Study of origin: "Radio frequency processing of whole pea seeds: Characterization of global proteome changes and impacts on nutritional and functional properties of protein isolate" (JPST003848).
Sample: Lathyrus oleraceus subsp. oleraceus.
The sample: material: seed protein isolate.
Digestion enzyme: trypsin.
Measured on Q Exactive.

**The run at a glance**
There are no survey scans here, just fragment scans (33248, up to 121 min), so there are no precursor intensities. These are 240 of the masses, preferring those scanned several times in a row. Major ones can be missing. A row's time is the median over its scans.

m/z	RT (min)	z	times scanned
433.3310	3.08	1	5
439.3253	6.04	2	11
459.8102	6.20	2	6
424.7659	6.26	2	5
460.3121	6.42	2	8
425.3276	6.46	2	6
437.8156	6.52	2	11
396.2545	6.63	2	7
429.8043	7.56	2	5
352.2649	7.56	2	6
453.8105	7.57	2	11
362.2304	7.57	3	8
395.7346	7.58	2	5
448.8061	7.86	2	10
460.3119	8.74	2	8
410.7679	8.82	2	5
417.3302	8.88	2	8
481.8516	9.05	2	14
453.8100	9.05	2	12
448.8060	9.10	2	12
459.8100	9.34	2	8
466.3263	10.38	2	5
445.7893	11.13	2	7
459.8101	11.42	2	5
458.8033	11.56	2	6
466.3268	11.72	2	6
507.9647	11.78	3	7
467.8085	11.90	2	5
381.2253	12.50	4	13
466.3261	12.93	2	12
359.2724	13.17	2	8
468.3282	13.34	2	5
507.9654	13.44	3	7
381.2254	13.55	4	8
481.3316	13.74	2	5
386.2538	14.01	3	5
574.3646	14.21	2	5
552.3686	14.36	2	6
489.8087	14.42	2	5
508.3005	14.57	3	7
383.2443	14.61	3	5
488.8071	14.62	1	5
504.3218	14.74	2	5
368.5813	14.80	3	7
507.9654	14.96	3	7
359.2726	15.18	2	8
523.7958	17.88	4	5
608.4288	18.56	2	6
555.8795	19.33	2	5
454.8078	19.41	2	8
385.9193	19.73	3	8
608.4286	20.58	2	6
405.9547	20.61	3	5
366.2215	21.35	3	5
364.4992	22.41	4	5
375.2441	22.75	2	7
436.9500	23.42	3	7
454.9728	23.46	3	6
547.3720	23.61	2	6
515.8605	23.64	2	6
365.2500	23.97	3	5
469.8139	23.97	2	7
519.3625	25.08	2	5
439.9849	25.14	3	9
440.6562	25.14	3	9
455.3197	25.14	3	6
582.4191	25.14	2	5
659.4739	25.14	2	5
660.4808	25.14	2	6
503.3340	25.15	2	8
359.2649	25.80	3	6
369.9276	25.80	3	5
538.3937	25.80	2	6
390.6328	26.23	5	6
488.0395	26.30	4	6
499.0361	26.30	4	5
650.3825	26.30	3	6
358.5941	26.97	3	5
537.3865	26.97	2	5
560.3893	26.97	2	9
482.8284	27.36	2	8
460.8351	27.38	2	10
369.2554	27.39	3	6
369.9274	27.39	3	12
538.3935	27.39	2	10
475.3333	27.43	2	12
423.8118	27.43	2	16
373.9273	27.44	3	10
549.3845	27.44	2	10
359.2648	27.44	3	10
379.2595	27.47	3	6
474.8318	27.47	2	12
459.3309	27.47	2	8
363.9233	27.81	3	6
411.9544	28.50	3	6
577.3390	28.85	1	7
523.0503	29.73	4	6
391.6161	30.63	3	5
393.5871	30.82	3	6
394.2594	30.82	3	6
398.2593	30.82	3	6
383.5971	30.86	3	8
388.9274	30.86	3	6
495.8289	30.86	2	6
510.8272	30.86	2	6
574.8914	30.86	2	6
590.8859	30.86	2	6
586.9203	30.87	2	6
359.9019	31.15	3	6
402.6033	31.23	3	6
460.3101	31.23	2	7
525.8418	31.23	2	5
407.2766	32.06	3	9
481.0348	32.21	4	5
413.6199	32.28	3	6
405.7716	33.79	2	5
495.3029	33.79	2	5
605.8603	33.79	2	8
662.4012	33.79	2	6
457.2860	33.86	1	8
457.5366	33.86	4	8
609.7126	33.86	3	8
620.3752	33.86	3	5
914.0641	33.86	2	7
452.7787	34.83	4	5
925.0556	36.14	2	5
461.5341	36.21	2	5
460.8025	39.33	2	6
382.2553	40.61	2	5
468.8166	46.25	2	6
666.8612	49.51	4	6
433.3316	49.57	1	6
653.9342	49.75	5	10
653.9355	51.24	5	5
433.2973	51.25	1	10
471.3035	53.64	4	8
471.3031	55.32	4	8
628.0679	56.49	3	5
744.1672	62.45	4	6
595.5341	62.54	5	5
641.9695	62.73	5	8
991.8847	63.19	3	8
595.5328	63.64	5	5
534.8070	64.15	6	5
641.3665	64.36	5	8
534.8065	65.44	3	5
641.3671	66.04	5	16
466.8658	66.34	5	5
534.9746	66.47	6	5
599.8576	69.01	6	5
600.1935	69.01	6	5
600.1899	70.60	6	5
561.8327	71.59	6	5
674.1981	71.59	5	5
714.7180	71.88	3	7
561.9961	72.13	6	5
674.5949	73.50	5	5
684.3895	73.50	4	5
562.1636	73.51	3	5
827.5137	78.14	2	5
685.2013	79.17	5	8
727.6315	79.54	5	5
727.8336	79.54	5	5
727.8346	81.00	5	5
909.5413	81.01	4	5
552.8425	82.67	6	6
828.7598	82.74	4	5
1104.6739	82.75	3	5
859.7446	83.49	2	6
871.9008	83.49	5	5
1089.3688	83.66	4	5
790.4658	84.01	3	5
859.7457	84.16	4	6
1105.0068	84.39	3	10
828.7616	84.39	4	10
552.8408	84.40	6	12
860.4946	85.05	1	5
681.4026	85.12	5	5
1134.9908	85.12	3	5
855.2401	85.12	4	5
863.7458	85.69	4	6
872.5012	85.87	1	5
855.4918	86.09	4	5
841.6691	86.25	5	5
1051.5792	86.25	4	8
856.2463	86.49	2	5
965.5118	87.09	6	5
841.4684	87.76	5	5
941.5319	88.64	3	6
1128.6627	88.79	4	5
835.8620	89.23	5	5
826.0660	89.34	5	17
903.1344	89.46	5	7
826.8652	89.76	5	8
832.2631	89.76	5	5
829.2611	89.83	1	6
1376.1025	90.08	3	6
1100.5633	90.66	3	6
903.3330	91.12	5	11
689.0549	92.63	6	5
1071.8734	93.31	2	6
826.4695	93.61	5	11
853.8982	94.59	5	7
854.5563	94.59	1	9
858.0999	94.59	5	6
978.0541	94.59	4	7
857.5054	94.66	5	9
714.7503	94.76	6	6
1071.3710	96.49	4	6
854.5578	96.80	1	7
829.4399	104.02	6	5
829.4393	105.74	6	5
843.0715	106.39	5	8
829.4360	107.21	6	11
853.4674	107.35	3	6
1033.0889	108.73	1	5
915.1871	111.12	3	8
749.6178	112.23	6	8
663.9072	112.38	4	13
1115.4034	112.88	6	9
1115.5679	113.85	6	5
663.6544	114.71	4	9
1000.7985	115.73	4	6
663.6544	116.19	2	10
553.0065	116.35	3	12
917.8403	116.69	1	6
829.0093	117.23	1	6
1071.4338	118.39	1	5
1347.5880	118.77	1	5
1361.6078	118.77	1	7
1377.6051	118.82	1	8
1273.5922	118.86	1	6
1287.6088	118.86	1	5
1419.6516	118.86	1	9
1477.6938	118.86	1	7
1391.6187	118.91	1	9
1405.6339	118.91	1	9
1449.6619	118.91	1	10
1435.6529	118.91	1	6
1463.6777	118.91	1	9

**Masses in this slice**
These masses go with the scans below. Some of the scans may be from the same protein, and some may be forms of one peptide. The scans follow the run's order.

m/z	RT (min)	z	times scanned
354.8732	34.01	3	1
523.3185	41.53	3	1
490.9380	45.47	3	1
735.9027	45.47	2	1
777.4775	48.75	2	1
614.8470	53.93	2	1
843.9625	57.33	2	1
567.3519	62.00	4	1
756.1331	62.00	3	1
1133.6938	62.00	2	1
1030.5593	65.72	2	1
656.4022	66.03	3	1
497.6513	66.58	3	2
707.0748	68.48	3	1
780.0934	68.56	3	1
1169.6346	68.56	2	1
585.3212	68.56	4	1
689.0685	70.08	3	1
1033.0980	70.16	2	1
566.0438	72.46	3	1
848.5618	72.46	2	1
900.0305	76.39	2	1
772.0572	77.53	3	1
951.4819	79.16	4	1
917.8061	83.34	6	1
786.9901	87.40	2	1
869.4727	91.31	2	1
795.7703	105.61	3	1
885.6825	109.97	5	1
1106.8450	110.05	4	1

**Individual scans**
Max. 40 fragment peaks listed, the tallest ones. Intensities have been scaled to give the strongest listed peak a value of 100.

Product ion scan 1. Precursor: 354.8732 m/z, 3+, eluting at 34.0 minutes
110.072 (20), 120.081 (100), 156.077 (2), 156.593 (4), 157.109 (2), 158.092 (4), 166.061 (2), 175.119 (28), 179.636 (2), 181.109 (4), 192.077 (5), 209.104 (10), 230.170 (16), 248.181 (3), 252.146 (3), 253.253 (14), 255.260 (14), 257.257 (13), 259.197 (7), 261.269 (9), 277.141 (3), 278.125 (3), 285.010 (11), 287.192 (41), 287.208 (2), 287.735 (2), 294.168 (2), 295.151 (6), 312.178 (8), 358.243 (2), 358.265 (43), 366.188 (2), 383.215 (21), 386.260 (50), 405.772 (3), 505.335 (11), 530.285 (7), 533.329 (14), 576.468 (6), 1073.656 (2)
Ions assigned: H immonium at 110.072; F immonium at 120.081; y2++ at 156.593; y1-H2O at 157.109; y1-NH3 at 158.092; y1 at 175.119; AH-CO internal at 181.109; AH internal at 209.104; tag ion at 230.170; a1 at 259.197; b1 at 287.192; y2-H2O at 294.168; y2-NH3 at 295.151; y2 at 312.178; a2 at 358.265; y3-NH3 at 366.188; y3 at 383.215; b2 at 386.260; a3 at 505.335; y4 at 530.285; b3 at 533.329
Possible sequences:
1) [TMT6plex]-GVFFAHR - 0.99

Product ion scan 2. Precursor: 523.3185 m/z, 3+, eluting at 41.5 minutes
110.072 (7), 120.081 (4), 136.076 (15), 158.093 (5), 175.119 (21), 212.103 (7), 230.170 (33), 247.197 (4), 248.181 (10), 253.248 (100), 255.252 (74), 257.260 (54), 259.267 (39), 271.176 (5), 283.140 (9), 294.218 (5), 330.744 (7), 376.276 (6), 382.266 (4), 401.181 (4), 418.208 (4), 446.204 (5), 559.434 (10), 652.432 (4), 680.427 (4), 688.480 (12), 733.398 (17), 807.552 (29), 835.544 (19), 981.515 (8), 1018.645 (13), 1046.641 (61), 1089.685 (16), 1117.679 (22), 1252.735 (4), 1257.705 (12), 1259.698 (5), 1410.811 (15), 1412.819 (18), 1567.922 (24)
Ions assigned: F immonium at 120.081; Y immonium at 136.076; y1-NH3 at 158.093; y1 at 175.119; tag ion at 230.170; y2-NH3 at 271.176; PNA internal at 283.140; b1++ at 294.218; PNAY internal at 446.204; a1 at 559.434; b2 at 688.480; y6 at 733.398; a3 at 807.552; b3 at 835.544; y8 at 981.515; a5 at 1018.645; b5 at 1046.641; a6 at 1089.685; b6 at 1117.679
Possible sequences:
1) [TMT6plex]-K[TMT6plex]TFPNAYIR - 0.99

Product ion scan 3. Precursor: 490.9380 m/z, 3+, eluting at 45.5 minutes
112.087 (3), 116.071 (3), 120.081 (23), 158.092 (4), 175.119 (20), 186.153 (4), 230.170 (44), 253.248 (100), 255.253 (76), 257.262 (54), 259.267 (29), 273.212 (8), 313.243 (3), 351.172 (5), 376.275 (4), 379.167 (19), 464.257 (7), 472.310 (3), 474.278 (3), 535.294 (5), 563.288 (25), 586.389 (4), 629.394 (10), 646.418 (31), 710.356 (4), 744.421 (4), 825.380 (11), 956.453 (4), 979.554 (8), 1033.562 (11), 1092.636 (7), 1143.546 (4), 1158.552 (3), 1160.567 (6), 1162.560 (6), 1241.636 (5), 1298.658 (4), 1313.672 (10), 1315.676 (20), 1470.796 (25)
Ions assigned: R-NH3 immonium at 112.087; F immonium at 120.081; y1-NH3 at 158.092; y1 at 175.119; tag ion at 230.170; a1 at 351.172; b1 at 379.167; a2 at 464.257; a3 at 535.294; b3 at 563.288; y3-NH3 at 629.394; y3 at 646.418; b4 at 710.356; y4-NH3 at 744.421; b5 at 825.380; y6 at 979.554; y7 at 1092.636; p at 1470.796
Possible sequences:
1) [+229.1629]-C[+45.9877]LAFDNK[+229.1629]R - 0.90

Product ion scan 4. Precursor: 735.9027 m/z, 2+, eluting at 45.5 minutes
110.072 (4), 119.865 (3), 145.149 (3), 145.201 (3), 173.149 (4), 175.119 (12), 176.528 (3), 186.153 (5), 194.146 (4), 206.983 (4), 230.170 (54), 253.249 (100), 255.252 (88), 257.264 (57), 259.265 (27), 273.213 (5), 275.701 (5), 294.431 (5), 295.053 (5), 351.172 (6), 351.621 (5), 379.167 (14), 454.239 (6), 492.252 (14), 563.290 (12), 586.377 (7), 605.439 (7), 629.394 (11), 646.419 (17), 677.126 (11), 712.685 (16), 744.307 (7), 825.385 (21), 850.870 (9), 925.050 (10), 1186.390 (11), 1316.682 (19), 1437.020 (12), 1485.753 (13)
The same neutral mass as scan 3, at another charge and at about the same time. Recurring here: that scan's b1, b3, b5, y1 and y3.
Ions assigned: y1 at 175.119; tag ion at 230.170; a1 at 351.172; b1 at 379.167; b2 at 492.252; b3 at 563.290; y3-NH3 at 629.394; y3 at 646.419; b5 at 825.385
Possible sequences:
1) [+229.1629]-C[+45.9877]LAFDNK[+229.1629]R - 0.90

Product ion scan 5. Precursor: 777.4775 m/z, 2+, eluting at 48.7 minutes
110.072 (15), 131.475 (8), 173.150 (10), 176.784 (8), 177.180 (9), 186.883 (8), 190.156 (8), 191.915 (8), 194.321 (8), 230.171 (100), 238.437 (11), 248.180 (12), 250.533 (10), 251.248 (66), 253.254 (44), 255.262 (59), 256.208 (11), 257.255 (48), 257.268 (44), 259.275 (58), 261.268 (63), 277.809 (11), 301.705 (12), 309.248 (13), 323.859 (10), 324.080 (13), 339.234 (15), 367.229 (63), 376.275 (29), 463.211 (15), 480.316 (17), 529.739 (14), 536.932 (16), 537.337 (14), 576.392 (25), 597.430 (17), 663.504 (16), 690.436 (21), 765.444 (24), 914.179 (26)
Ions assigned: H immonium at 110.072; tag ion at 230.171; a1 at 339.234; b1 at 367.229; y1 at 376.275; b2 at 480.316; b3 at 537.337; y3 at 576.392; y4 at 690.436; b5 at 765.444
Possible sequences:
1) [TMT6plex]-HIGIDVNSIK[TMT6plex] - 0.99

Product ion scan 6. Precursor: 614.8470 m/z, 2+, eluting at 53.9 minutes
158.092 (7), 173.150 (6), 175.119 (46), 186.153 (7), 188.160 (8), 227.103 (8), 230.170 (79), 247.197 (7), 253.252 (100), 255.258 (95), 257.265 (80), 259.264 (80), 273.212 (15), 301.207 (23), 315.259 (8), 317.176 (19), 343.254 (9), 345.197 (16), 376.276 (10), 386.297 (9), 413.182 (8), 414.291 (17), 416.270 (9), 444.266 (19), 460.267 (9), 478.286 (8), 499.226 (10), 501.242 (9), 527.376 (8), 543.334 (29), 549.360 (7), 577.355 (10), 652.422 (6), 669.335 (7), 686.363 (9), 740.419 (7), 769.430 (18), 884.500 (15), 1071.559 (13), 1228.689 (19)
Ions assigned: y1-NH3 at 158.092; y1 at 175.119; tag ion at 230.170; b1 at 345.197; PEW internal at 413.182; a2 at 416.270; b2 at 444.266; y3 at 460.267; b3 at 543.334; y5-NH3 at 669.335; y5 at 686.363; b5 at 769.430; y7 at 884.500; p at 1228.689
Possible sequences:
1) [TMT6plex]-DVVPEWVR - 0.99

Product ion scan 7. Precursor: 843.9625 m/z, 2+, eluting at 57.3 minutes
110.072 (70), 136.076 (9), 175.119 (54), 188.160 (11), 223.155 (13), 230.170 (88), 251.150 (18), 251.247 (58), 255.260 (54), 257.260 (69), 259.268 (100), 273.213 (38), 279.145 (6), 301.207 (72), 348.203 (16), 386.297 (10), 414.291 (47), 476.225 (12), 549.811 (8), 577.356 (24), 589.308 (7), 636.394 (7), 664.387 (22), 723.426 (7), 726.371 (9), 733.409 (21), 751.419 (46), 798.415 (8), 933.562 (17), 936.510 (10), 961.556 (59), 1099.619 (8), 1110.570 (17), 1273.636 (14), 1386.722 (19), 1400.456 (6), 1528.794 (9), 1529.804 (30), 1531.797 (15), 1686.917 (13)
Ions assigned: H immonium at 110.072; Y immonium at 136.076; y1 at 175.119; IH-CO internal at 223.155; tag ion at 230.170; IH internal at 251.150; a1 at 273.213; b1 at 301.207; PIH internal at 348.203; a2 at 386.297; b2 at 414.291; y3 at 476.225; b8++ at 549.811; b3 at 577.356; y4 at 589.308; a4 at 636.394; b4 at 664.387; a5 at 723.426; y5 at 726.371; b5-H2O at 733.409; b5 at 751.419; a7 at 933.562; y7 at 936.510; b7 at 961.556; y9 at 1110.570; y10 at 1273.636; y11 at 1386.722; p at 1686.917
Possible sequences:
1) [TMT6plex]-ALYSSPIHIWDR - 0.99

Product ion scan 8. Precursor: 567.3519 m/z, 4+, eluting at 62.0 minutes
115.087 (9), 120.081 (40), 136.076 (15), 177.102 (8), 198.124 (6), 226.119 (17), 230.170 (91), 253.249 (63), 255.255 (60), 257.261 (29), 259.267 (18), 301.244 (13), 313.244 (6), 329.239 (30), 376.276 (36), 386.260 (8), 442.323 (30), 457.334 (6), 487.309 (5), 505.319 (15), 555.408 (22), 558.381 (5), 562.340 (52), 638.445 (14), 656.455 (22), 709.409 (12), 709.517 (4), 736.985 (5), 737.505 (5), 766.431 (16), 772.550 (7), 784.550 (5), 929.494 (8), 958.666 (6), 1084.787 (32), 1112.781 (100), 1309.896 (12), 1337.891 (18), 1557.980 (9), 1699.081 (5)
Ions assigned: F immonium at 120.081; Y immonium at 136.076; PQ-CO internal at 198.124; PQ internal at 226.119; tag ion at 230.170; a1 at 301.244; b1 at 329.239; y1 at 376.276; b2 at 442.323; VK[TMT6plex] internal at 457.334; y2-H2O at 487.309; y2 at 505.319; b3 at 555.408; TVK[TMT6plex] internal at 558.381; y3 at 562.340; b4-H2O at 638.445; b4 at 656.455; y4 at 709.409; y5 at 766.431; y6 at 929.494; a6 at 1084.787; b6 at 1112.781; a8 at 1309.896; b8 at 1337.891; b10 at 1557.980
Possible sequences:
1) [TMT6plex]-VILTVK[TMT6plex]PQYGFGEK[TMT6plex] - 0.99

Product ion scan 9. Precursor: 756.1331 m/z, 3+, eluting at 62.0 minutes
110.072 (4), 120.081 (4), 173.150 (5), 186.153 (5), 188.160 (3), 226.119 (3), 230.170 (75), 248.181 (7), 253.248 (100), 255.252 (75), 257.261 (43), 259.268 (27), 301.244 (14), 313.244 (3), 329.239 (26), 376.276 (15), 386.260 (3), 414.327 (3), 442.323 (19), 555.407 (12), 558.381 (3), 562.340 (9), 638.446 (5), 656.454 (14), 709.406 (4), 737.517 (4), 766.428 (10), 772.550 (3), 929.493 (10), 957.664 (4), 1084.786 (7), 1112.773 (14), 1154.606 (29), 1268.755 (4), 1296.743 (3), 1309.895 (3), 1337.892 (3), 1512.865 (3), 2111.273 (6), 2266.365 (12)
Same neutral mass as scan 8, at another charge and at about the same time. Recurring here: scan 8's b4, b6, b8, y1, y3, y4, y5 and y6.
Ions assigned: F immonium at 120.081; tag ion at 230.170; a1 at 301.244; b1 at 329.239; y1 at 376.276; a2 at 414.327; b2 at 442.323; b3 at 555.407; TVK[TMT6plex] internal at 558.381; y3 at 562.340; b4-H2O at 638.446; b4 at 656.454; y4 at 709.406; b5-H2O at 737.517; y5 at 766.428; y6 at 929.493; a6 at 1084.786; b6 at 1112.773; y8 at 1154.606; a8 at 1309.895; b8 at 1337.892; p at 2266.365
Possible sequences:
1) [TMT6plex]-VILTVK[TMT6plex]PQYGFGEK[TMT6plex] - 0.99

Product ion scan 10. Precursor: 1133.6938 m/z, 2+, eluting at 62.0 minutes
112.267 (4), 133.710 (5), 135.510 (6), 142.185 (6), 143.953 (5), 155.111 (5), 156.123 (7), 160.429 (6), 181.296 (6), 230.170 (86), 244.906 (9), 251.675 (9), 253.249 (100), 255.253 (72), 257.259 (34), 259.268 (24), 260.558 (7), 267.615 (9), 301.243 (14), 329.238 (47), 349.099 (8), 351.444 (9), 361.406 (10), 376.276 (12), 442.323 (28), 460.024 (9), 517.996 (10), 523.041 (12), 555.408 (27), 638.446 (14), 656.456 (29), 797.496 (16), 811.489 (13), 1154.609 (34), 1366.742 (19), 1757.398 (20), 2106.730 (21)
Same neutral mass as scan 9, in a different charge state and at about the same time. Recurring here: scan 9's b1, b2, b3, b4, y1 and y8.
Ions assigned: tag ion at 230.170; a1 at 301.243; b1 at 329.238; y1 at 376.276; b2 at 442.323; b3 at 555.408; b4-H2O at 638.446; b4 at 656.456; y8 at 1154.609
Possible sequences:
1) [TMT6plex]-VILTVK[TMT6plex]PQYGFGEK[TMT6plex] - 0.90

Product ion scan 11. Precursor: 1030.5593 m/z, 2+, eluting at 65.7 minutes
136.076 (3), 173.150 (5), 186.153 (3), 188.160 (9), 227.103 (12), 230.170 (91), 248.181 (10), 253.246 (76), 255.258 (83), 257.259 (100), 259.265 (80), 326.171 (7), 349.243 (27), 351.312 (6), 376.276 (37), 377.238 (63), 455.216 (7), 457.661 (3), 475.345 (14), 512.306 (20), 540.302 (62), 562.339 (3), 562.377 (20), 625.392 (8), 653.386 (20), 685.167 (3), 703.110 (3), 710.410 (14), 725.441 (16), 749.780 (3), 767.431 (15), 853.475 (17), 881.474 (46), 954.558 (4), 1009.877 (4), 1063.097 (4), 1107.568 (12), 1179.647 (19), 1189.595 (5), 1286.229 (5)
Ions assigned: none made
Possible sequences: unassigned

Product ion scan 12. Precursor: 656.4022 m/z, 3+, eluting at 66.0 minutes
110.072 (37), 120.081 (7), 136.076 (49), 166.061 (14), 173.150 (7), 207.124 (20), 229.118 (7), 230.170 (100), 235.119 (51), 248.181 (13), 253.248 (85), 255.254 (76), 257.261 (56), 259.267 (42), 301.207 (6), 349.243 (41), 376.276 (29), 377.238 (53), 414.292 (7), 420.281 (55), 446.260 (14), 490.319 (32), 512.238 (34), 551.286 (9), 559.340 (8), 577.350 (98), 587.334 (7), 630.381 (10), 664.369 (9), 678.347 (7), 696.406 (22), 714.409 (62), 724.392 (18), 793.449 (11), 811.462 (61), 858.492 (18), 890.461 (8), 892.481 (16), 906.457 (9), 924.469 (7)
Ions assigned: H immonium at 110.072; tag ion at 230.170; y1 at 376.276
Possible sequences:
1) [TMT6plex]-SLGVIGLGGLGHMAVK[TMT6plex] - 0.60

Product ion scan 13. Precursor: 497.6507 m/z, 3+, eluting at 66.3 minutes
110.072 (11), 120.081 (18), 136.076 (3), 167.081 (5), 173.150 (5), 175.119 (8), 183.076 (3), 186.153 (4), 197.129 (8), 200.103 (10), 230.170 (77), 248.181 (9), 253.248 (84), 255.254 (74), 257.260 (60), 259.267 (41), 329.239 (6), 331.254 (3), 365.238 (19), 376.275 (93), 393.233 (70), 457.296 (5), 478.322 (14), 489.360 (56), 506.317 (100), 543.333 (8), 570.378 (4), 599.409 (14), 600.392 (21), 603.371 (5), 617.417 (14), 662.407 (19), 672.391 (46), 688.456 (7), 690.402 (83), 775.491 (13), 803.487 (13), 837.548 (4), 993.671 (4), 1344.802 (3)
Ions assigned: Y immonium at 136.076; AQ internal at 200.103; tag ion at 230.170; a1 at 365.238; y1 at 376.275; b1 at 393.233; a2 at 478.322; y2 at 489.360; b2 at 506.317; y3-H2O at 599.409; y3-NH3 at 600.392; b3 at 603.371; y3 at 617.417; a4 at 662.407; b4-H2O at 672.391; y4 at 688.456; b4 at 690.402; a5 at 775.491; b5 at 803.487
Possible sequences:
1) [TMT6plex]-YLPSLAQLK[TMT6plex] - 0.99

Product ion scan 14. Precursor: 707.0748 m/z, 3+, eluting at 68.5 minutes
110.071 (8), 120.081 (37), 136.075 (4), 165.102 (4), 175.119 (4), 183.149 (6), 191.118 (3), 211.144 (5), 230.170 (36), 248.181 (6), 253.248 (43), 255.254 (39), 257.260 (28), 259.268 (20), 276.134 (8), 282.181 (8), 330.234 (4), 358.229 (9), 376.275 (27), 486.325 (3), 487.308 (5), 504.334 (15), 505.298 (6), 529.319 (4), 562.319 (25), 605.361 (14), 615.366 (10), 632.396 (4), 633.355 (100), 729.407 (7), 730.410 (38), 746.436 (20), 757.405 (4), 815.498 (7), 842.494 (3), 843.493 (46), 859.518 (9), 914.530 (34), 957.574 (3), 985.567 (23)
Ions assigned: F immonium at 120.081; PL-CO internal at 183.149; PL internal at 211.144; tag ion at 230.170; FQ internal at 276.134; APL internal at 282.181; a1 at 330.234; b1 at 358.229; y1 at 376.275; y2-H2O at 486.325; y2-NH3 at 487.308; y2 at 504.334; b2 at 505.298; b3 at 562.319; a4 at 605.361; y3-NH3 at 615.366; y3 at 632.396; b4 at 633.355; y4-NH3 at 729.407; b5 at 730.410; y4 at 746.436; a6 at 815.498; y5-NH3 at 842.494; b6 at 843.493; y5 at 859.518; b7 at 914.530; a8 at 957.574; b8 at 985.567
Possible sequences:
1) [TMT6plex]-QFGAPLAAFQINQQK[TMT6plex] - 0.99

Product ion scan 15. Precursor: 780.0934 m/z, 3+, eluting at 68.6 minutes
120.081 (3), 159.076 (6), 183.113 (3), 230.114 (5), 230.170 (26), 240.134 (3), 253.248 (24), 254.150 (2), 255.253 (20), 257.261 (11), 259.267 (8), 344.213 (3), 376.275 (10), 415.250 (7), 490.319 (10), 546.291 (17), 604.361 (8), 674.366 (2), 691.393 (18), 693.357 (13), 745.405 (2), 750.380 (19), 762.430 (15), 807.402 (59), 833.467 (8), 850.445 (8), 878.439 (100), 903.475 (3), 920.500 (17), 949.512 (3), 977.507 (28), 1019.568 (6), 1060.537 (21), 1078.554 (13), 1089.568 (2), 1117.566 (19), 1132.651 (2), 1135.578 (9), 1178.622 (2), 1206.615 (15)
Ions assigned: F immonium at 120.081; TG internal at 159.076; TGA internal at 230.114; tag ion at 230.170; b1 at 344.213; y1 at 376.275; b2 at 415.250; y2 at 490.319; b3 at 546.291; y3 at 604.361; y4-NH3 at 674.366; y4 at 691.393; b4 at 693.357; y5-NH3 at 745.405; b5 at 750.380; y5 at 762.430; b6 at 807.402; y6 at 833.467; a7 at 850.445; b7 at 878.439; y7-NH3 at 903.475; y7 at 920.500; a8 at 949.512; b8 at 977.507; y8 at 1019.568; b9-H2O at 1060.537; b9 at 1078.554; b10-H2O at 1117.566; y9 at 1132.651; b10 at 1135.578; a11 at 1178.622; b11 at 1206.615
Possible sequences:
1) [TMT6plex]-NAMFGGAVTGALVSAASNNK[TMT6plex] - 0.99

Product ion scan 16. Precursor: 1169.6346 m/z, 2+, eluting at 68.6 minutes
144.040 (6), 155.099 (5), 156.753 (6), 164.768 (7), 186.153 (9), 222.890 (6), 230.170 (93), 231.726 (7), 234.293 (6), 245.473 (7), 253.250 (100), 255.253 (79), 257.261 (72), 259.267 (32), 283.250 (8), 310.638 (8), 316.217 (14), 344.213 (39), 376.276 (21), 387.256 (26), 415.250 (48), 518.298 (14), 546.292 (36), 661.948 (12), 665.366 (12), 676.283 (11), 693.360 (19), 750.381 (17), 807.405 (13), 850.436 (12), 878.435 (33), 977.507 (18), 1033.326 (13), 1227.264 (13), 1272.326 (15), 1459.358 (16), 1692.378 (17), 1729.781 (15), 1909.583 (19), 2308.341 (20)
The same neutral mass as scan 15, at another charge and at about the same time. Recurring here: scan 15's b2, b3, b4, b5, b6, b7, b8 and y1.
Ions assigned: tag ion at 230.170; a1 at 316.217; b1 at 344.213; y1 at 376.276; a2 at 387.256; b2 at 415.250; a3 at 518.298; b3 at 546.292; a4 at 665.366; b4 at 693.360; b5 at 750.381; b6 at 807.405; b7 at 878.435; b8 at 977.507
Possible sequences:
1) [TMT6plex]-NAMFGGAVTGALVSAASNNK[TMT6plex] - 0.90

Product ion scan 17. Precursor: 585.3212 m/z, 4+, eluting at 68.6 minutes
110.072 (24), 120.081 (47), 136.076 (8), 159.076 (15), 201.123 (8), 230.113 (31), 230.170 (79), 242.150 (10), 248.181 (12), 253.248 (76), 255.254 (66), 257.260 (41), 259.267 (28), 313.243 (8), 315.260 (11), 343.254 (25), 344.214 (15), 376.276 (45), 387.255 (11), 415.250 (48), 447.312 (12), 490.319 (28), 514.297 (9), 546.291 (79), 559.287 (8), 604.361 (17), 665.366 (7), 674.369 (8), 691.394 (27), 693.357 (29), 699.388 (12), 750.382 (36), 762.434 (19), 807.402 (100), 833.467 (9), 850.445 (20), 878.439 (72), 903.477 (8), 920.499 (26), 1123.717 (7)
Same neutral mass as scan 16, at another charge and at about the same time. Shared peaks include that scan's b1, b2, b3, b4, b5, b6, b7 and y1.
Ions assigned: F immonium at 120.081; TG internal at 159.076; VT internal at 201.123; TGA internal at 230.113; tag ion at 230.170; GAL internal at 242.150; b1 at 344.214; y1 at 376.276; a2 at 387.255; b2 at 415.250; y2 at 490.319; b3 at 546.291; y3 at 604.361; a4 at 665.366; y4-NH3 at 674.369; y4 at 691.394; b4 at 693.357; b5 at 750.382; y5 at 762.434; b6 at 807.402; y6 at 833.467; a7 at 850.445; b7 at 878.439; y7-NH3 at 903.477; y7 at 920.499
Possible sequences:
1) [TMT6plex]-NAMFGGAVTGALVSAASNNK[TMT6plex] - 0.99

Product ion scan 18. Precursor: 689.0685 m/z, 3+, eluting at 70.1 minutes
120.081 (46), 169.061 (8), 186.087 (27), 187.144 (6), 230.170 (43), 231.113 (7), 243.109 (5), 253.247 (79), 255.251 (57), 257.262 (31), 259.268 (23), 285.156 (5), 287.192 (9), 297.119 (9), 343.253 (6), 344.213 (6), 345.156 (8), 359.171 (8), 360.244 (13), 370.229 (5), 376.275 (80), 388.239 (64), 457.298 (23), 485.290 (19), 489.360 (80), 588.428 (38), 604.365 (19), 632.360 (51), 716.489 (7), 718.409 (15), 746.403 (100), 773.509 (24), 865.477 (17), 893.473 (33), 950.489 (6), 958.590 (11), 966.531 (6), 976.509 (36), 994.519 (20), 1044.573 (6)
Ions assigned: F immonium at 120.081; GQ internal at 186.087; tag ion at 230.170; GQG internal at 243.109; GQV internal at 285.156; b1 at 287.192; PFN internal at 359.171; a2 at 360.244; b2-H2O at 370.229; y1 at 376.275; b2 at 388.239; a3 at 457.298; b3 at 485.290; y2 at 489.360; y3 at 588.428; a4 at 604.365; b4 at 632.360; y4 at 716.489; a5 at 718.409; b5 at 746.403; y5 at 773.509; a6 at 865.477; b6 at 893.473; y7 at 958.590; a7 at 966.531; b7-H2O at 976.509; b7 at 994.519
Possible sequences:
1) [TMT6plex]-GTPFNFTLGQGQVIK[TMT6plex] - 0.99

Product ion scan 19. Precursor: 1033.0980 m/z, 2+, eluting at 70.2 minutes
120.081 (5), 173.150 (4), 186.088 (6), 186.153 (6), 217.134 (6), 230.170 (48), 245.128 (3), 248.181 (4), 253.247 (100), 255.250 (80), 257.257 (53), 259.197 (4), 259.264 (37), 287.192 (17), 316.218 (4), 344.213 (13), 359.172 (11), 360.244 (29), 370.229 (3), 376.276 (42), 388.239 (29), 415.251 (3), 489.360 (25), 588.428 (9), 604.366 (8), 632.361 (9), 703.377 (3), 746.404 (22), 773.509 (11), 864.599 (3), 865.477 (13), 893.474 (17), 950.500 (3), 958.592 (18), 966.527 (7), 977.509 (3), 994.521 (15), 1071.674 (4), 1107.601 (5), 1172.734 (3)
Same neutral mass as scan 18, in a different charge state and at about the same time. Recurring here: scan 18's b5, b6, b7, y1, y2, y3, y5 and y7.
Ions assigned: F immonium at 120.081; tag ion at 230.170; a1 at 259.197; b1 at 287.192; PFN internal at 359.172; a2 at 360.244; b2-H2O at 370.229; y1 at 376.276; b2 at 388.239; y2 at 489.360; y3 at 588.428; a4 at 604.366; b4 at 632.361; b5 at 746.404; y5 at 773.509; a6 at 865.477; b6 at 893.474; y7 at 958.592; a7 at 966.527; b7 at 994.521; y8 at 1071.674; b8 at 1107.601
Possible sequences:
1) [TMT6plex]-GTPFNFTLGQGQVIK[TMT6plex] - 0.99

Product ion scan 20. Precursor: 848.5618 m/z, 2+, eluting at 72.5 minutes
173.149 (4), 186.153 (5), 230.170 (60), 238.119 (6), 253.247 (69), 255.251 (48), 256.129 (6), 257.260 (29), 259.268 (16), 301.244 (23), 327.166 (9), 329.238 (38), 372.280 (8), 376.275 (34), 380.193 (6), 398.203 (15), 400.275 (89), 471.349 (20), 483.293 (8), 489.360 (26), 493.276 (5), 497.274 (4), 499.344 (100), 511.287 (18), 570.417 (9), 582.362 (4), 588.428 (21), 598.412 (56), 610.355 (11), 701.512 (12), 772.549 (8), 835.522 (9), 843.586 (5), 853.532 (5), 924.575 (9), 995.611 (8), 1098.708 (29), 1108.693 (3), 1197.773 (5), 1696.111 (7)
Ions assigned: tag ion at 230.170; PSA-H2O internal at 238.119; PSA internal at 256.129; a1 at 301.244; PSAA internal at 327.166; b1 at 329.238; a2 at 372.280; y1 at 376.275; PSAAA internal at 398.203; b2 at 400.275; a3 at 471.349; y2 at 489.360; b3 at 499.344; PSAAAL internal at 511.287; y3-H2O at 570.417; y3 at 588.428; b4 at 598.412; y4 at 701.512; y5 at 772.549; b7-H2O at 835.522; y6 at 843.586; b7 at 853.532; b8 at 924.575; b9 at 995.611; y9 at 1098.708; b10 at 1108.693; y10 at 1197.773; p at 1696.111
Possible sequences:
1) [TMT6plex]-VAVVPSAAALVIK[TMT6plex] - 0.99

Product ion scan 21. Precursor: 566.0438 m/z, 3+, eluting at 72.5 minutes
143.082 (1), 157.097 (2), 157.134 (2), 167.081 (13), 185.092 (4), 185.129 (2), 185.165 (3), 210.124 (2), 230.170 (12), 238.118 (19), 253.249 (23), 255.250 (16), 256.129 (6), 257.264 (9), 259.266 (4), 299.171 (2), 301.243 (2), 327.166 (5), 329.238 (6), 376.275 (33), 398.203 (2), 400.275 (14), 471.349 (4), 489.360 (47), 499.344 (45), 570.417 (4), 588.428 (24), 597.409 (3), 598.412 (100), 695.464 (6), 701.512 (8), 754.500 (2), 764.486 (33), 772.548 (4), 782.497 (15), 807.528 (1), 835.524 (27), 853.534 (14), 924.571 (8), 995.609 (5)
The same neutral mass as scan 20, at another charge and at about the same time. Recurring here: that scan's b7, b8, b9, y1, y2, y3, y4 and y5.
Ions assigned: AA internal at 143.082; PS-CO internal at 157.097; AL-CO internal at 157.134; PS-H2O internal at 167.081; PS internal at 185.092; AL internal at 185.129; tag ion at 230.170; PSA-H2O internal at 238.118; PSA internal at 256.129; a1 at 301.243; PSAA internal at 327.166; b1 at 329.238; y1 at 376.275; PSAAA internal at 398.203; b2 at 400.275; a3 at 471.349; y2 at 489.360; b3 at 499.344; y3-H2O at 570.417; y3 at 588.428; b4 at 598.412; b5 at 695.464; y4 at 701.512; a6 at 754.500; b6-H2O at 764.486; y5 at 772.548; b6 at 782.497; b7-H2O at 835.524; b7 at 853.534; b8 at 924.571; b9 at 995.609
Possible sequences:
1) [TMT6plex]-VAVVPSAAALVIK[TMT6plex] - 0.99

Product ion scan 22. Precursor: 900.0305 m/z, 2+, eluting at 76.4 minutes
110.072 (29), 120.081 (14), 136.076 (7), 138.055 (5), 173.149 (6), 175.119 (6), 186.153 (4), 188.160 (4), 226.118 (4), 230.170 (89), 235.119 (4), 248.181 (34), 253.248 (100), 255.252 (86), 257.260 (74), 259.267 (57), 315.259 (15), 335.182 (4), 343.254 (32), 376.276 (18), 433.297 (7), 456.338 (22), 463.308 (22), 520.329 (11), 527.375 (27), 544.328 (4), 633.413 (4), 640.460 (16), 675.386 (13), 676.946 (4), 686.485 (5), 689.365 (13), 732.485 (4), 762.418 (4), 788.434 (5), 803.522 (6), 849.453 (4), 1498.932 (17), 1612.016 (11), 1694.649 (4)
Ions assigned: F immonium at 120.081; Y immonium at 136.076; tag ion at 230.170; a1 at 315.259; b1 at 343.254; y1 at 376.276; b2 at 456.338; y2 at 463.308; b3 at 527.375; b4 at 640.460; y4 at 675.386; y5 at 762.418; b5 at 803.522; y6 at 849.453
Possible sequences:
1) [TMT6plex]-LLALYFSSPDSK[TMT6plex] - 0.90

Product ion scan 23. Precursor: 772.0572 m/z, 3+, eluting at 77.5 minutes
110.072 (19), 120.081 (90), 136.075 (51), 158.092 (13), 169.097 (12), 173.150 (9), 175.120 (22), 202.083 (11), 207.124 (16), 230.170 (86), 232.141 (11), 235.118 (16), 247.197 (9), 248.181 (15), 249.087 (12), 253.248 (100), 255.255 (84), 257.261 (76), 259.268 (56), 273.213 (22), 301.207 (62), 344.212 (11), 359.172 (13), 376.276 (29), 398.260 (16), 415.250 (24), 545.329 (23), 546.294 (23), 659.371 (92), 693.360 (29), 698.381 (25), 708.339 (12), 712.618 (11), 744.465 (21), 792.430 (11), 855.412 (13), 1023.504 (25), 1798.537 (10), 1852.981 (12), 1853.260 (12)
Ions assigned: none made
Possible sequences: unassigned

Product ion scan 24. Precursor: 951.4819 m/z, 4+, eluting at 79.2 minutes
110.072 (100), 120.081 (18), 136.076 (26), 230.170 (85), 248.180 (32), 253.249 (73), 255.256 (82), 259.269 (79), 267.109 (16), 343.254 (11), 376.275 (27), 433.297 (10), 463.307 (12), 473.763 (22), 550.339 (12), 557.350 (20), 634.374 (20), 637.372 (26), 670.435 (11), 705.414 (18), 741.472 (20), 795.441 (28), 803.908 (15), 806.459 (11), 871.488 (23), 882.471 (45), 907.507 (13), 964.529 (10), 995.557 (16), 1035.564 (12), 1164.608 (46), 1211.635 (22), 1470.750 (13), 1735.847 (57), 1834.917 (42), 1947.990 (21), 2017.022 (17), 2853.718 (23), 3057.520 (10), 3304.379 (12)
Ions assigned: H immonium at 110.072; F immonium at 120.081; Y immonium at 136.076; tag ion at 230.170; HE internal at 267.109; b1 at 343.254; y1 at 376.275; y2 at 463.307; y3 at 550.339; b4 at 634.374; y4 at 637.372; b5 at 705.414; y6 at 795.441; b14++ at 803.908; b6 at 806.459; y7 at 882.471; b7 at 907.507; b8 at 964.529; y8 at 995.557; b9 at 1035.564; b10 at 1164.608; y10 at 1211.635; b15 at 1735.847; b16 at 1834.917; b17 at 1947.990; b18-H2O at 2017.022
Possible sequences:
1) [TMT6plex]-IGFSATTGAEYAAHEVLSWSFHSELSGTSSSK[TMT6plex] - 0.99

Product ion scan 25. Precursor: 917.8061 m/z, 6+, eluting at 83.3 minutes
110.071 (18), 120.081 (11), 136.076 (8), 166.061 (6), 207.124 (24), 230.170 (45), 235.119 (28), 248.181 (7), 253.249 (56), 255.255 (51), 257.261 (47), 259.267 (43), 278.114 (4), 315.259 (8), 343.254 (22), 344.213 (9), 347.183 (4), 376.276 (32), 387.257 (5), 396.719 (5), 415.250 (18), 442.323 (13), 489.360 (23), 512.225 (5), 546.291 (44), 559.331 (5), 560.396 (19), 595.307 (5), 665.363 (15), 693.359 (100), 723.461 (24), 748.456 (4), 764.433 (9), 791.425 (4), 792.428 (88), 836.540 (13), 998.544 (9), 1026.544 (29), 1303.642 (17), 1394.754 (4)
Ions assigned: none made
Possible sequences: unassigned

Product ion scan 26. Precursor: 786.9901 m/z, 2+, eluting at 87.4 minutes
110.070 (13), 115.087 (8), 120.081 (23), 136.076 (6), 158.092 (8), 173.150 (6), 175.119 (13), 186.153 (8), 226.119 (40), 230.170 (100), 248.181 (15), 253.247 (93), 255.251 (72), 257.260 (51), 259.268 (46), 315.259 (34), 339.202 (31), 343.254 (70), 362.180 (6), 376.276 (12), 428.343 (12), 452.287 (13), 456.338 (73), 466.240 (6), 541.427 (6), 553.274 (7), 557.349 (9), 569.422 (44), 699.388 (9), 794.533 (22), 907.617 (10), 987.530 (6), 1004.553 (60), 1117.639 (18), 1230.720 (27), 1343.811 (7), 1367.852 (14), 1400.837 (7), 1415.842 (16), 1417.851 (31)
Ions assigned: F immonium at 120.081; y1-NH3 at 158.092; y1 at 175.119; PQ internal at 226.119; tag ion at 230.170; a1 at 315.259; LPQ internal at 339.202; b1 at 343.254; y3-NH3 at 362.180; a2 at 428.343; LLPQ internal at 452.287; b2 at 456.338; y4 at 466.240; a3 at 541.427; y5 at 553.274; b3 at 569.422; b5 at 794.533; b6 at 907.617; y9-NH3 at 987.530; y9 at 1004.553; y10 at 1117.639; y11 at 1230.720
Possible sequences:
1) [TMT6plex]-LLLPQIISSFGR - 0.99

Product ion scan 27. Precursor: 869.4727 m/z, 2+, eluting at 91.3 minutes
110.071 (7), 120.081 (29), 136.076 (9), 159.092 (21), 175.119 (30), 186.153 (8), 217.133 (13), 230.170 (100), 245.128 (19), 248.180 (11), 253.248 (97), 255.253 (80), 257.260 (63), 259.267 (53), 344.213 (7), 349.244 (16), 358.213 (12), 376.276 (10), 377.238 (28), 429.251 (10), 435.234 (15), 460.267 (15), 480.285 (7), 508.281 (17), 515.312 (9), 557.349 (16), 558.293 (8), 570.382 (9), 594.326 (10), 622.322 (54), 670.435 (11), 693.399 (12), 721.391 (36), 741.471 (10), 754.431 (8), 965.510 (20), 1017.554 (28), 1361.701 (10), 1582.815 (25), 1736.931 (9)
Ions assigned: F immonium at 120.081; W immonium at 159.092; y1 at 175.119; tag ion at 230.170; a1 at 349.244; PFL internal at 358.213; b1 at 377.238; PFLA internal at 429.251; y3 at 460.267; a2 at 480.285; b2 at 508.281; PFLAE internal at 558.293; a3 at 594.326; b3 at 622.322; a4 at 693.399; b4 at 721.391; b6 at 965.510; y8 at 1017.554; y11 at 1361.701
Possible sequences:
1) [TMT6plex]-FMNVPFLAEWVR - 0.99

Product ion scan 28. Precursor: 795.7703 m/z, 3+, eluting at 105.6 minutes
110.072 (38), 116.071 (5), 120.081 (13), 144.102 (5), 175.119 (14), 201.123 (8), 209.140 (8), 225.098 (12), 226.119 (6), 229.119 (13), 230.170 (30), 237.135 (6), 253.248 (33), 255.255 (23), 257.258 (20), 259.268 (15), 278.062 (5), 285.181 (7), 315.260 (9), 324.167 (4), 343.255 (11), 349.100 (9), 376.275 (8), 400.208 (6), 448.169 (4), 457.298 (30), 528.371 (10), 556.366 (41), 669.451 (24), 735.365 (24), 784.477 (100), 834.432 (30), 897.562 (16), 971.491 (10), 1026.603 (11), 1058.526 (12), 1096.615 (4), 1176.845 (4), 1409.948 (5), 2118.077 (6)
Ions assigned: H immonium at 110.072; y1 at 175.119; LS internal at 201.123; HV-CO internal at 209.140; SH internal at 225.098; ID internal at 229.119; tag ion at 230.170; HV internal at 237.135; C[+45.9877]Q internal at 278.062; a1 at 315.260; SHV internal at 324.167; b1 at 343.255; C[+45.9877]QA internal at 349.100; VC[+45.9877]QA internal at 448.169; b2 at 457.298; a3 at 528.371; b3 at 556.366; b4 at 669.451; y6 at 735.365; b5 at 784.477; y7 at 834.432; b6 at 897.562; y8 at 971.491; b7 at 1026.603; y9 at 1058.526; b8-NH3 at 1096.615
Possible sequences:
1) [+229.1629]-INVIDIESTLSHVC[+45.9877]QAVLR - 0.90

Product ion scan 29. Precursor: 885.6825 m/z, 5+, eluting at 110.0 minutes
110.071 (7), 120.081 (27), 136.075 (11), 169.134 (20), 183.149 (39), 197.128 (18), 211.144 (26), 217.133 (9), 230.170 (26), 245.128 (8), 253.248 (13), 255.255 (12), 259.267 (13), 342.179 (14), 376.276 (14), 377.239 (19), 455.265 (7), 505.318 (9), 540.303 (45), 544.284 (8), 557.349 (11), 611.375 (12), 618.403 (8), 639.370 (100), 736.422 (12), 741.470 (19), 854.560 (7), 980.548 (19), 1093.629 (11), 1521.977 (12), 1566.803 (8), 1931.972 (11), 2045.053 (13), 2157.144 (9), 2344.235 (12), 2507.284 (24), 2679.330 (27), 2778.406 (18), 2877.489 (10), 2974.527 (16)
Ions assigned: H immonium at 110.071; F immonium at 120.081; Y immonium at 136.075; VP-CO internal at 169.134; LP-CO internal at 183.149; VP internal at 197.128; LP internal at 211.144; PF-CO internal at 217.133; tag ion at 230.170; PF internal at 245.128; y3-NH3 at 342.179; b1 at 377.239; PPFL internal at 455.265; b2 at 540.303; y5 at 544.284; a3 at 611.375; b3 at 639.370; b4 at 736.422; b6 at 980.548; b7 at 1093.629; y13 at 1566.803; y16 at 1931.972; y17 at 2045.053; y19 at 2344.235; y20 at 2507.284; y22 at 2679.330; y23 at 2778.406; y24 at 2877.489; y25 at 2974.527
Possible sequences:
1) [TMT6plex]-FYVPPFLPIFPVVGDYWILHLDRDYQYALIGQPSR - 0.90

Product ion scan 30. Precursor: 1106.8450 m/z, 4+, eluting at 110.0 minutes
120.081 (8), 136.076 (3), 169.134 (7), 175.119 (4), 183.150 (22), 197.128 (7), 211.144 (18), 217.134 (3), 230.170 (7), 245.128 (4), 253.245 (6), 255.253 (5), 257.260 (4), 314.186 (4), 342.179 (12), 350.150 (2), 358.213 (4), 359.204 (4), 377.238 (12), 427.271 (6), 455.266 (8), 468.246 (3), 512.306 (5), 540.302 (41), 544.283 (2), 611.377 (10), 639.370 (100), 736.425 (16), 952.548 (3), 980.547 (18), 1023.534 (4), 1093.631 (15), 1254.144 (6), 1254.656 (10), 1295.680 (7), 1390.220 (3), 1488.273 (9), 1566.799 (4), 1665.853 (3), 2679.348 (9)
The same neutral mass as scan 29, at another charge and at about the same time. The peaks in common include that scan's b2, b3, b4, b6, b7, y5, y13 and y22.
Ions assigned: F immonium at 120.081; Y immonium at 136.076; VP-CO internal at 169.134; y1 at 175.119; LP-CO internal at 183.150; VP internal at 197.128; LP internal at 211.144; PF-CO internal at 217.134; tag ion at 230.170; PF internal at 245.128; y3-NH3 at 342.179; YW internal at 350.150; PFL internal at 358.213; y3 at 359.204; b1 at 377.238; PPFL internal at 455.266; PVVGD internal at 468.246; a2 at 512.306; b2 at 540.302; y5 at 544.283; a3 at 611.377; b3 at 639.370; b4 at 736.425; a6 at 952.548; b6 at 980.547; b7 at 1093.631; y20++ at 1254.144; y20++ iso1 at 1254.656; y11 at 1295.680; y13 at 1566.799; y22 at 2679.348
Possible sequences:
1) [TMT6plex]-FYVPPFLPIFPVVGDYWILHLDRDYQYALIGQPSR - 0.90

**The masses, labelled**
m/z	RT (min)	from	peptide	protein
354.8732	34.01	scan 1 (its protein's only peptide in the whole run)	[TMT6plex]-GVFFAHR	Tryptophan--tRNA ligase, cytoplasmic (A0A9D4XMT4) (rests on one peptide)
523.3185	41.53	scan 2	[TMT6plex]-K[TMT6plex]TFPNAYIR	Ribulose bisphosphate carboxylase small subunit (A0A9D4X7I8)
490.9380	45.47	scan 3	[+229.1629]-C[+45.9877]LAFDNK[+229.1629]R	Ribulose bisphosphate carboxylase small subunit (A0A9D4X7I8)
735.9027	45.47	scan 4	[+229.1629]-C[+45.9877]LAFDNK[+229.1629]R	Ribulose bisphosphate carboxylase small subunit (A0A9D4X7I8)
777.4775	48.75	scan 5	[TMT6plex]-HIGIDVNSIK[TMT6plex]	LECA
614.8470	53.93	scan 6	[TMT6plex]-DVVPEWVR	LECA
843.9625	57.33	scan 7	[TMT6plex]-ALYSSPIHIWDR	LECA
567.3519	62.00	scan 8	[TMT6plex]-VILTVK[TMT6plex]PQYGFGEK[TMT6plex]	peptidylprolyl isomerase (A0A9D4XQM5)
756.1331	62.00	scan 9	[TMT6plex]-VILTVK[TMT6plex]PQYGFGEK[TMT6plex]	peptidylprolyl isomerase (A0A9D4XQM5)
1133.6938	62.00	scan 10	[TMT6plex]-VILTVK[TMT6plex]PQYGFGEK[TMT6plex]	peptidylprolyl isomerase (A0A9D4XQM5)
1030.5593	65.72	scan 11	no label	-
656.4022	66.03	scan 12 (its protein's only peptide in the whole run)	[TMT6plex]-SLGVIGLGGLGHMAVK[TMT6plex] (uncertain)	Cinnamoyl-Coa reductase (A0A9D5H0U9), if the peptide is right (rests on one peptide)
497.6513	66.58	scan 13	[TMT6plex]-YLPSLAQLK[TMT6plex]	Acyl-coenzyme A oxidase 4 (A0A9D4Y398)
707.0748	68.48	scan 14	[TMT6plex]-QFGAPLAAFQINQQK[TMT6plex]	Acyl-coenzyme A oxidase 4 (A0A9D4Y398)
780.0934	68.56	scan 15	[TMT6plex]-NAMFGGAVTGALVSAASNNK[TMT6plex]	OEP16
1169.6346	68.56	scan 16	[TMT6plex]-NAMFGGAVTGALVSAASNNK[TMT6plex]	OEP16
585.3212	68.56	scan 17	[TMT6plex]-NAMFGGAVTGALVSAASNNK[TMT6plex]	OEP16
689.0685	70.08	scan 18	[TMT6plex]-GTPFNFTLGQGQVIK[TMT6plex]	peptidylprolyl isomerase (A0A9D4XQM5)
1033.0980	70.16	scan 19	[TMT6plex]-GTPFNFTLGQGQVIK[TMT6plex]	peptidylprolyl isomerase (A0A9D4XQM5)
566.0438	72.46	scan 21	[TMT6plex]-VAVVPSAAALVIK[TMT6plex]	60S ribosomal protein L12-3 (A0A9D4VX85)
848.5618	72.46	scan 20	[TMT6plex]-VAVVPSAAALVIK[TMT6plex]	60S ribosomal protein L12-3 (A0A9D4VX85)
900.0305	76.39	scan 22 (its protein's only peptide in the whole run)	[TMT6plex]-LLALYFSSPDSK[TMT6plex]	Coatomer subunit epsilon (A0A9D5BNB9) (rests on one peptide)
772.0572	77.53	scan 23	no label	-
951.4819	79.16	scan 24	[TMT6plex]-IGFSATTGAEYAAHEVLSWSFHSELSGTSSSK[TMT6plex]	LECA
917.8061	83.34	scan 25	no label	-
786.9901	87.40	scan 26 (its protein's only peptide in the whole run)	[TMT6plex]-LLLPQIISSFGR	3-hydroxyisobutyryl-CoA hydrolase (A0A9D4VFK8) (rests on one peptide)
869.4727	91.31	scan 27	[TMT6plex]-FMNVPFLAEWVR	J domain-containing protein (A0A9D5ATJ2)
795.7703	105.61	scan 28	[+229.1629]-INVIDIESTLSHVC[+45.9877]QAVLR	J domain-containing protein (A0A9D5ATJ2)
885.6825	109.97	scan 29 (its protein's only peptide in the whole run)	[TMT6plex]-FYVPPFLPIFPVVGDYWILHLDRDYQYALIGQPSR	Lipocalin/cytosolic fatty-acid binding domain-containing protein (A0A9D4X6I8) (rests on one peptide)
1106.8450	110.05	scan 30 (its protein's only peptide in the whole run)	[TMT6plex]-FYVPPFLPIFPVVGDYWILHLDRDYQYALIGQPSR	Lipocalin/cytosolic fatty-acid binding domain-containing protein (A0A9D4X6I8) (rests on one peptide)

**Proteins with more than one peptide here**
- Scans 2, 3 and 4: 2 peptides of Ribulose bisphosphate carboxylase small subunit (KIW84_040443, A0A9D4X7I8). These scans cover residues 157-173 of its 189 residues.
- Scans 5, 6, 7 and 24: 4 peptides of Lectin (LECA, P02867). These scans cover residues 74-85, 166-175 and 231-270 of its 275 residues.
- Scans 8, 9, 10, 18 and 19: 2 peptides of peptidylprolyl isomerase (KIW84_046116, A0A9D4XQM5). These scans cover residues 82-96 and 223-236 of its 575 residues.
- Scans 13 and 14: 2 peptides of Acyl-coenzyme A oxidase 4 (KIW84_034160, A0A9D4Y398). These scans cover residues 155-163 and 311-325 of its 433 residues.
- Scans 27 and 28: 2 peptides of J domain-containing protein (KIW84_044909, A0A9D5ATJ2). These scans cover residues 203-214 and 271-289 of its 339 residues.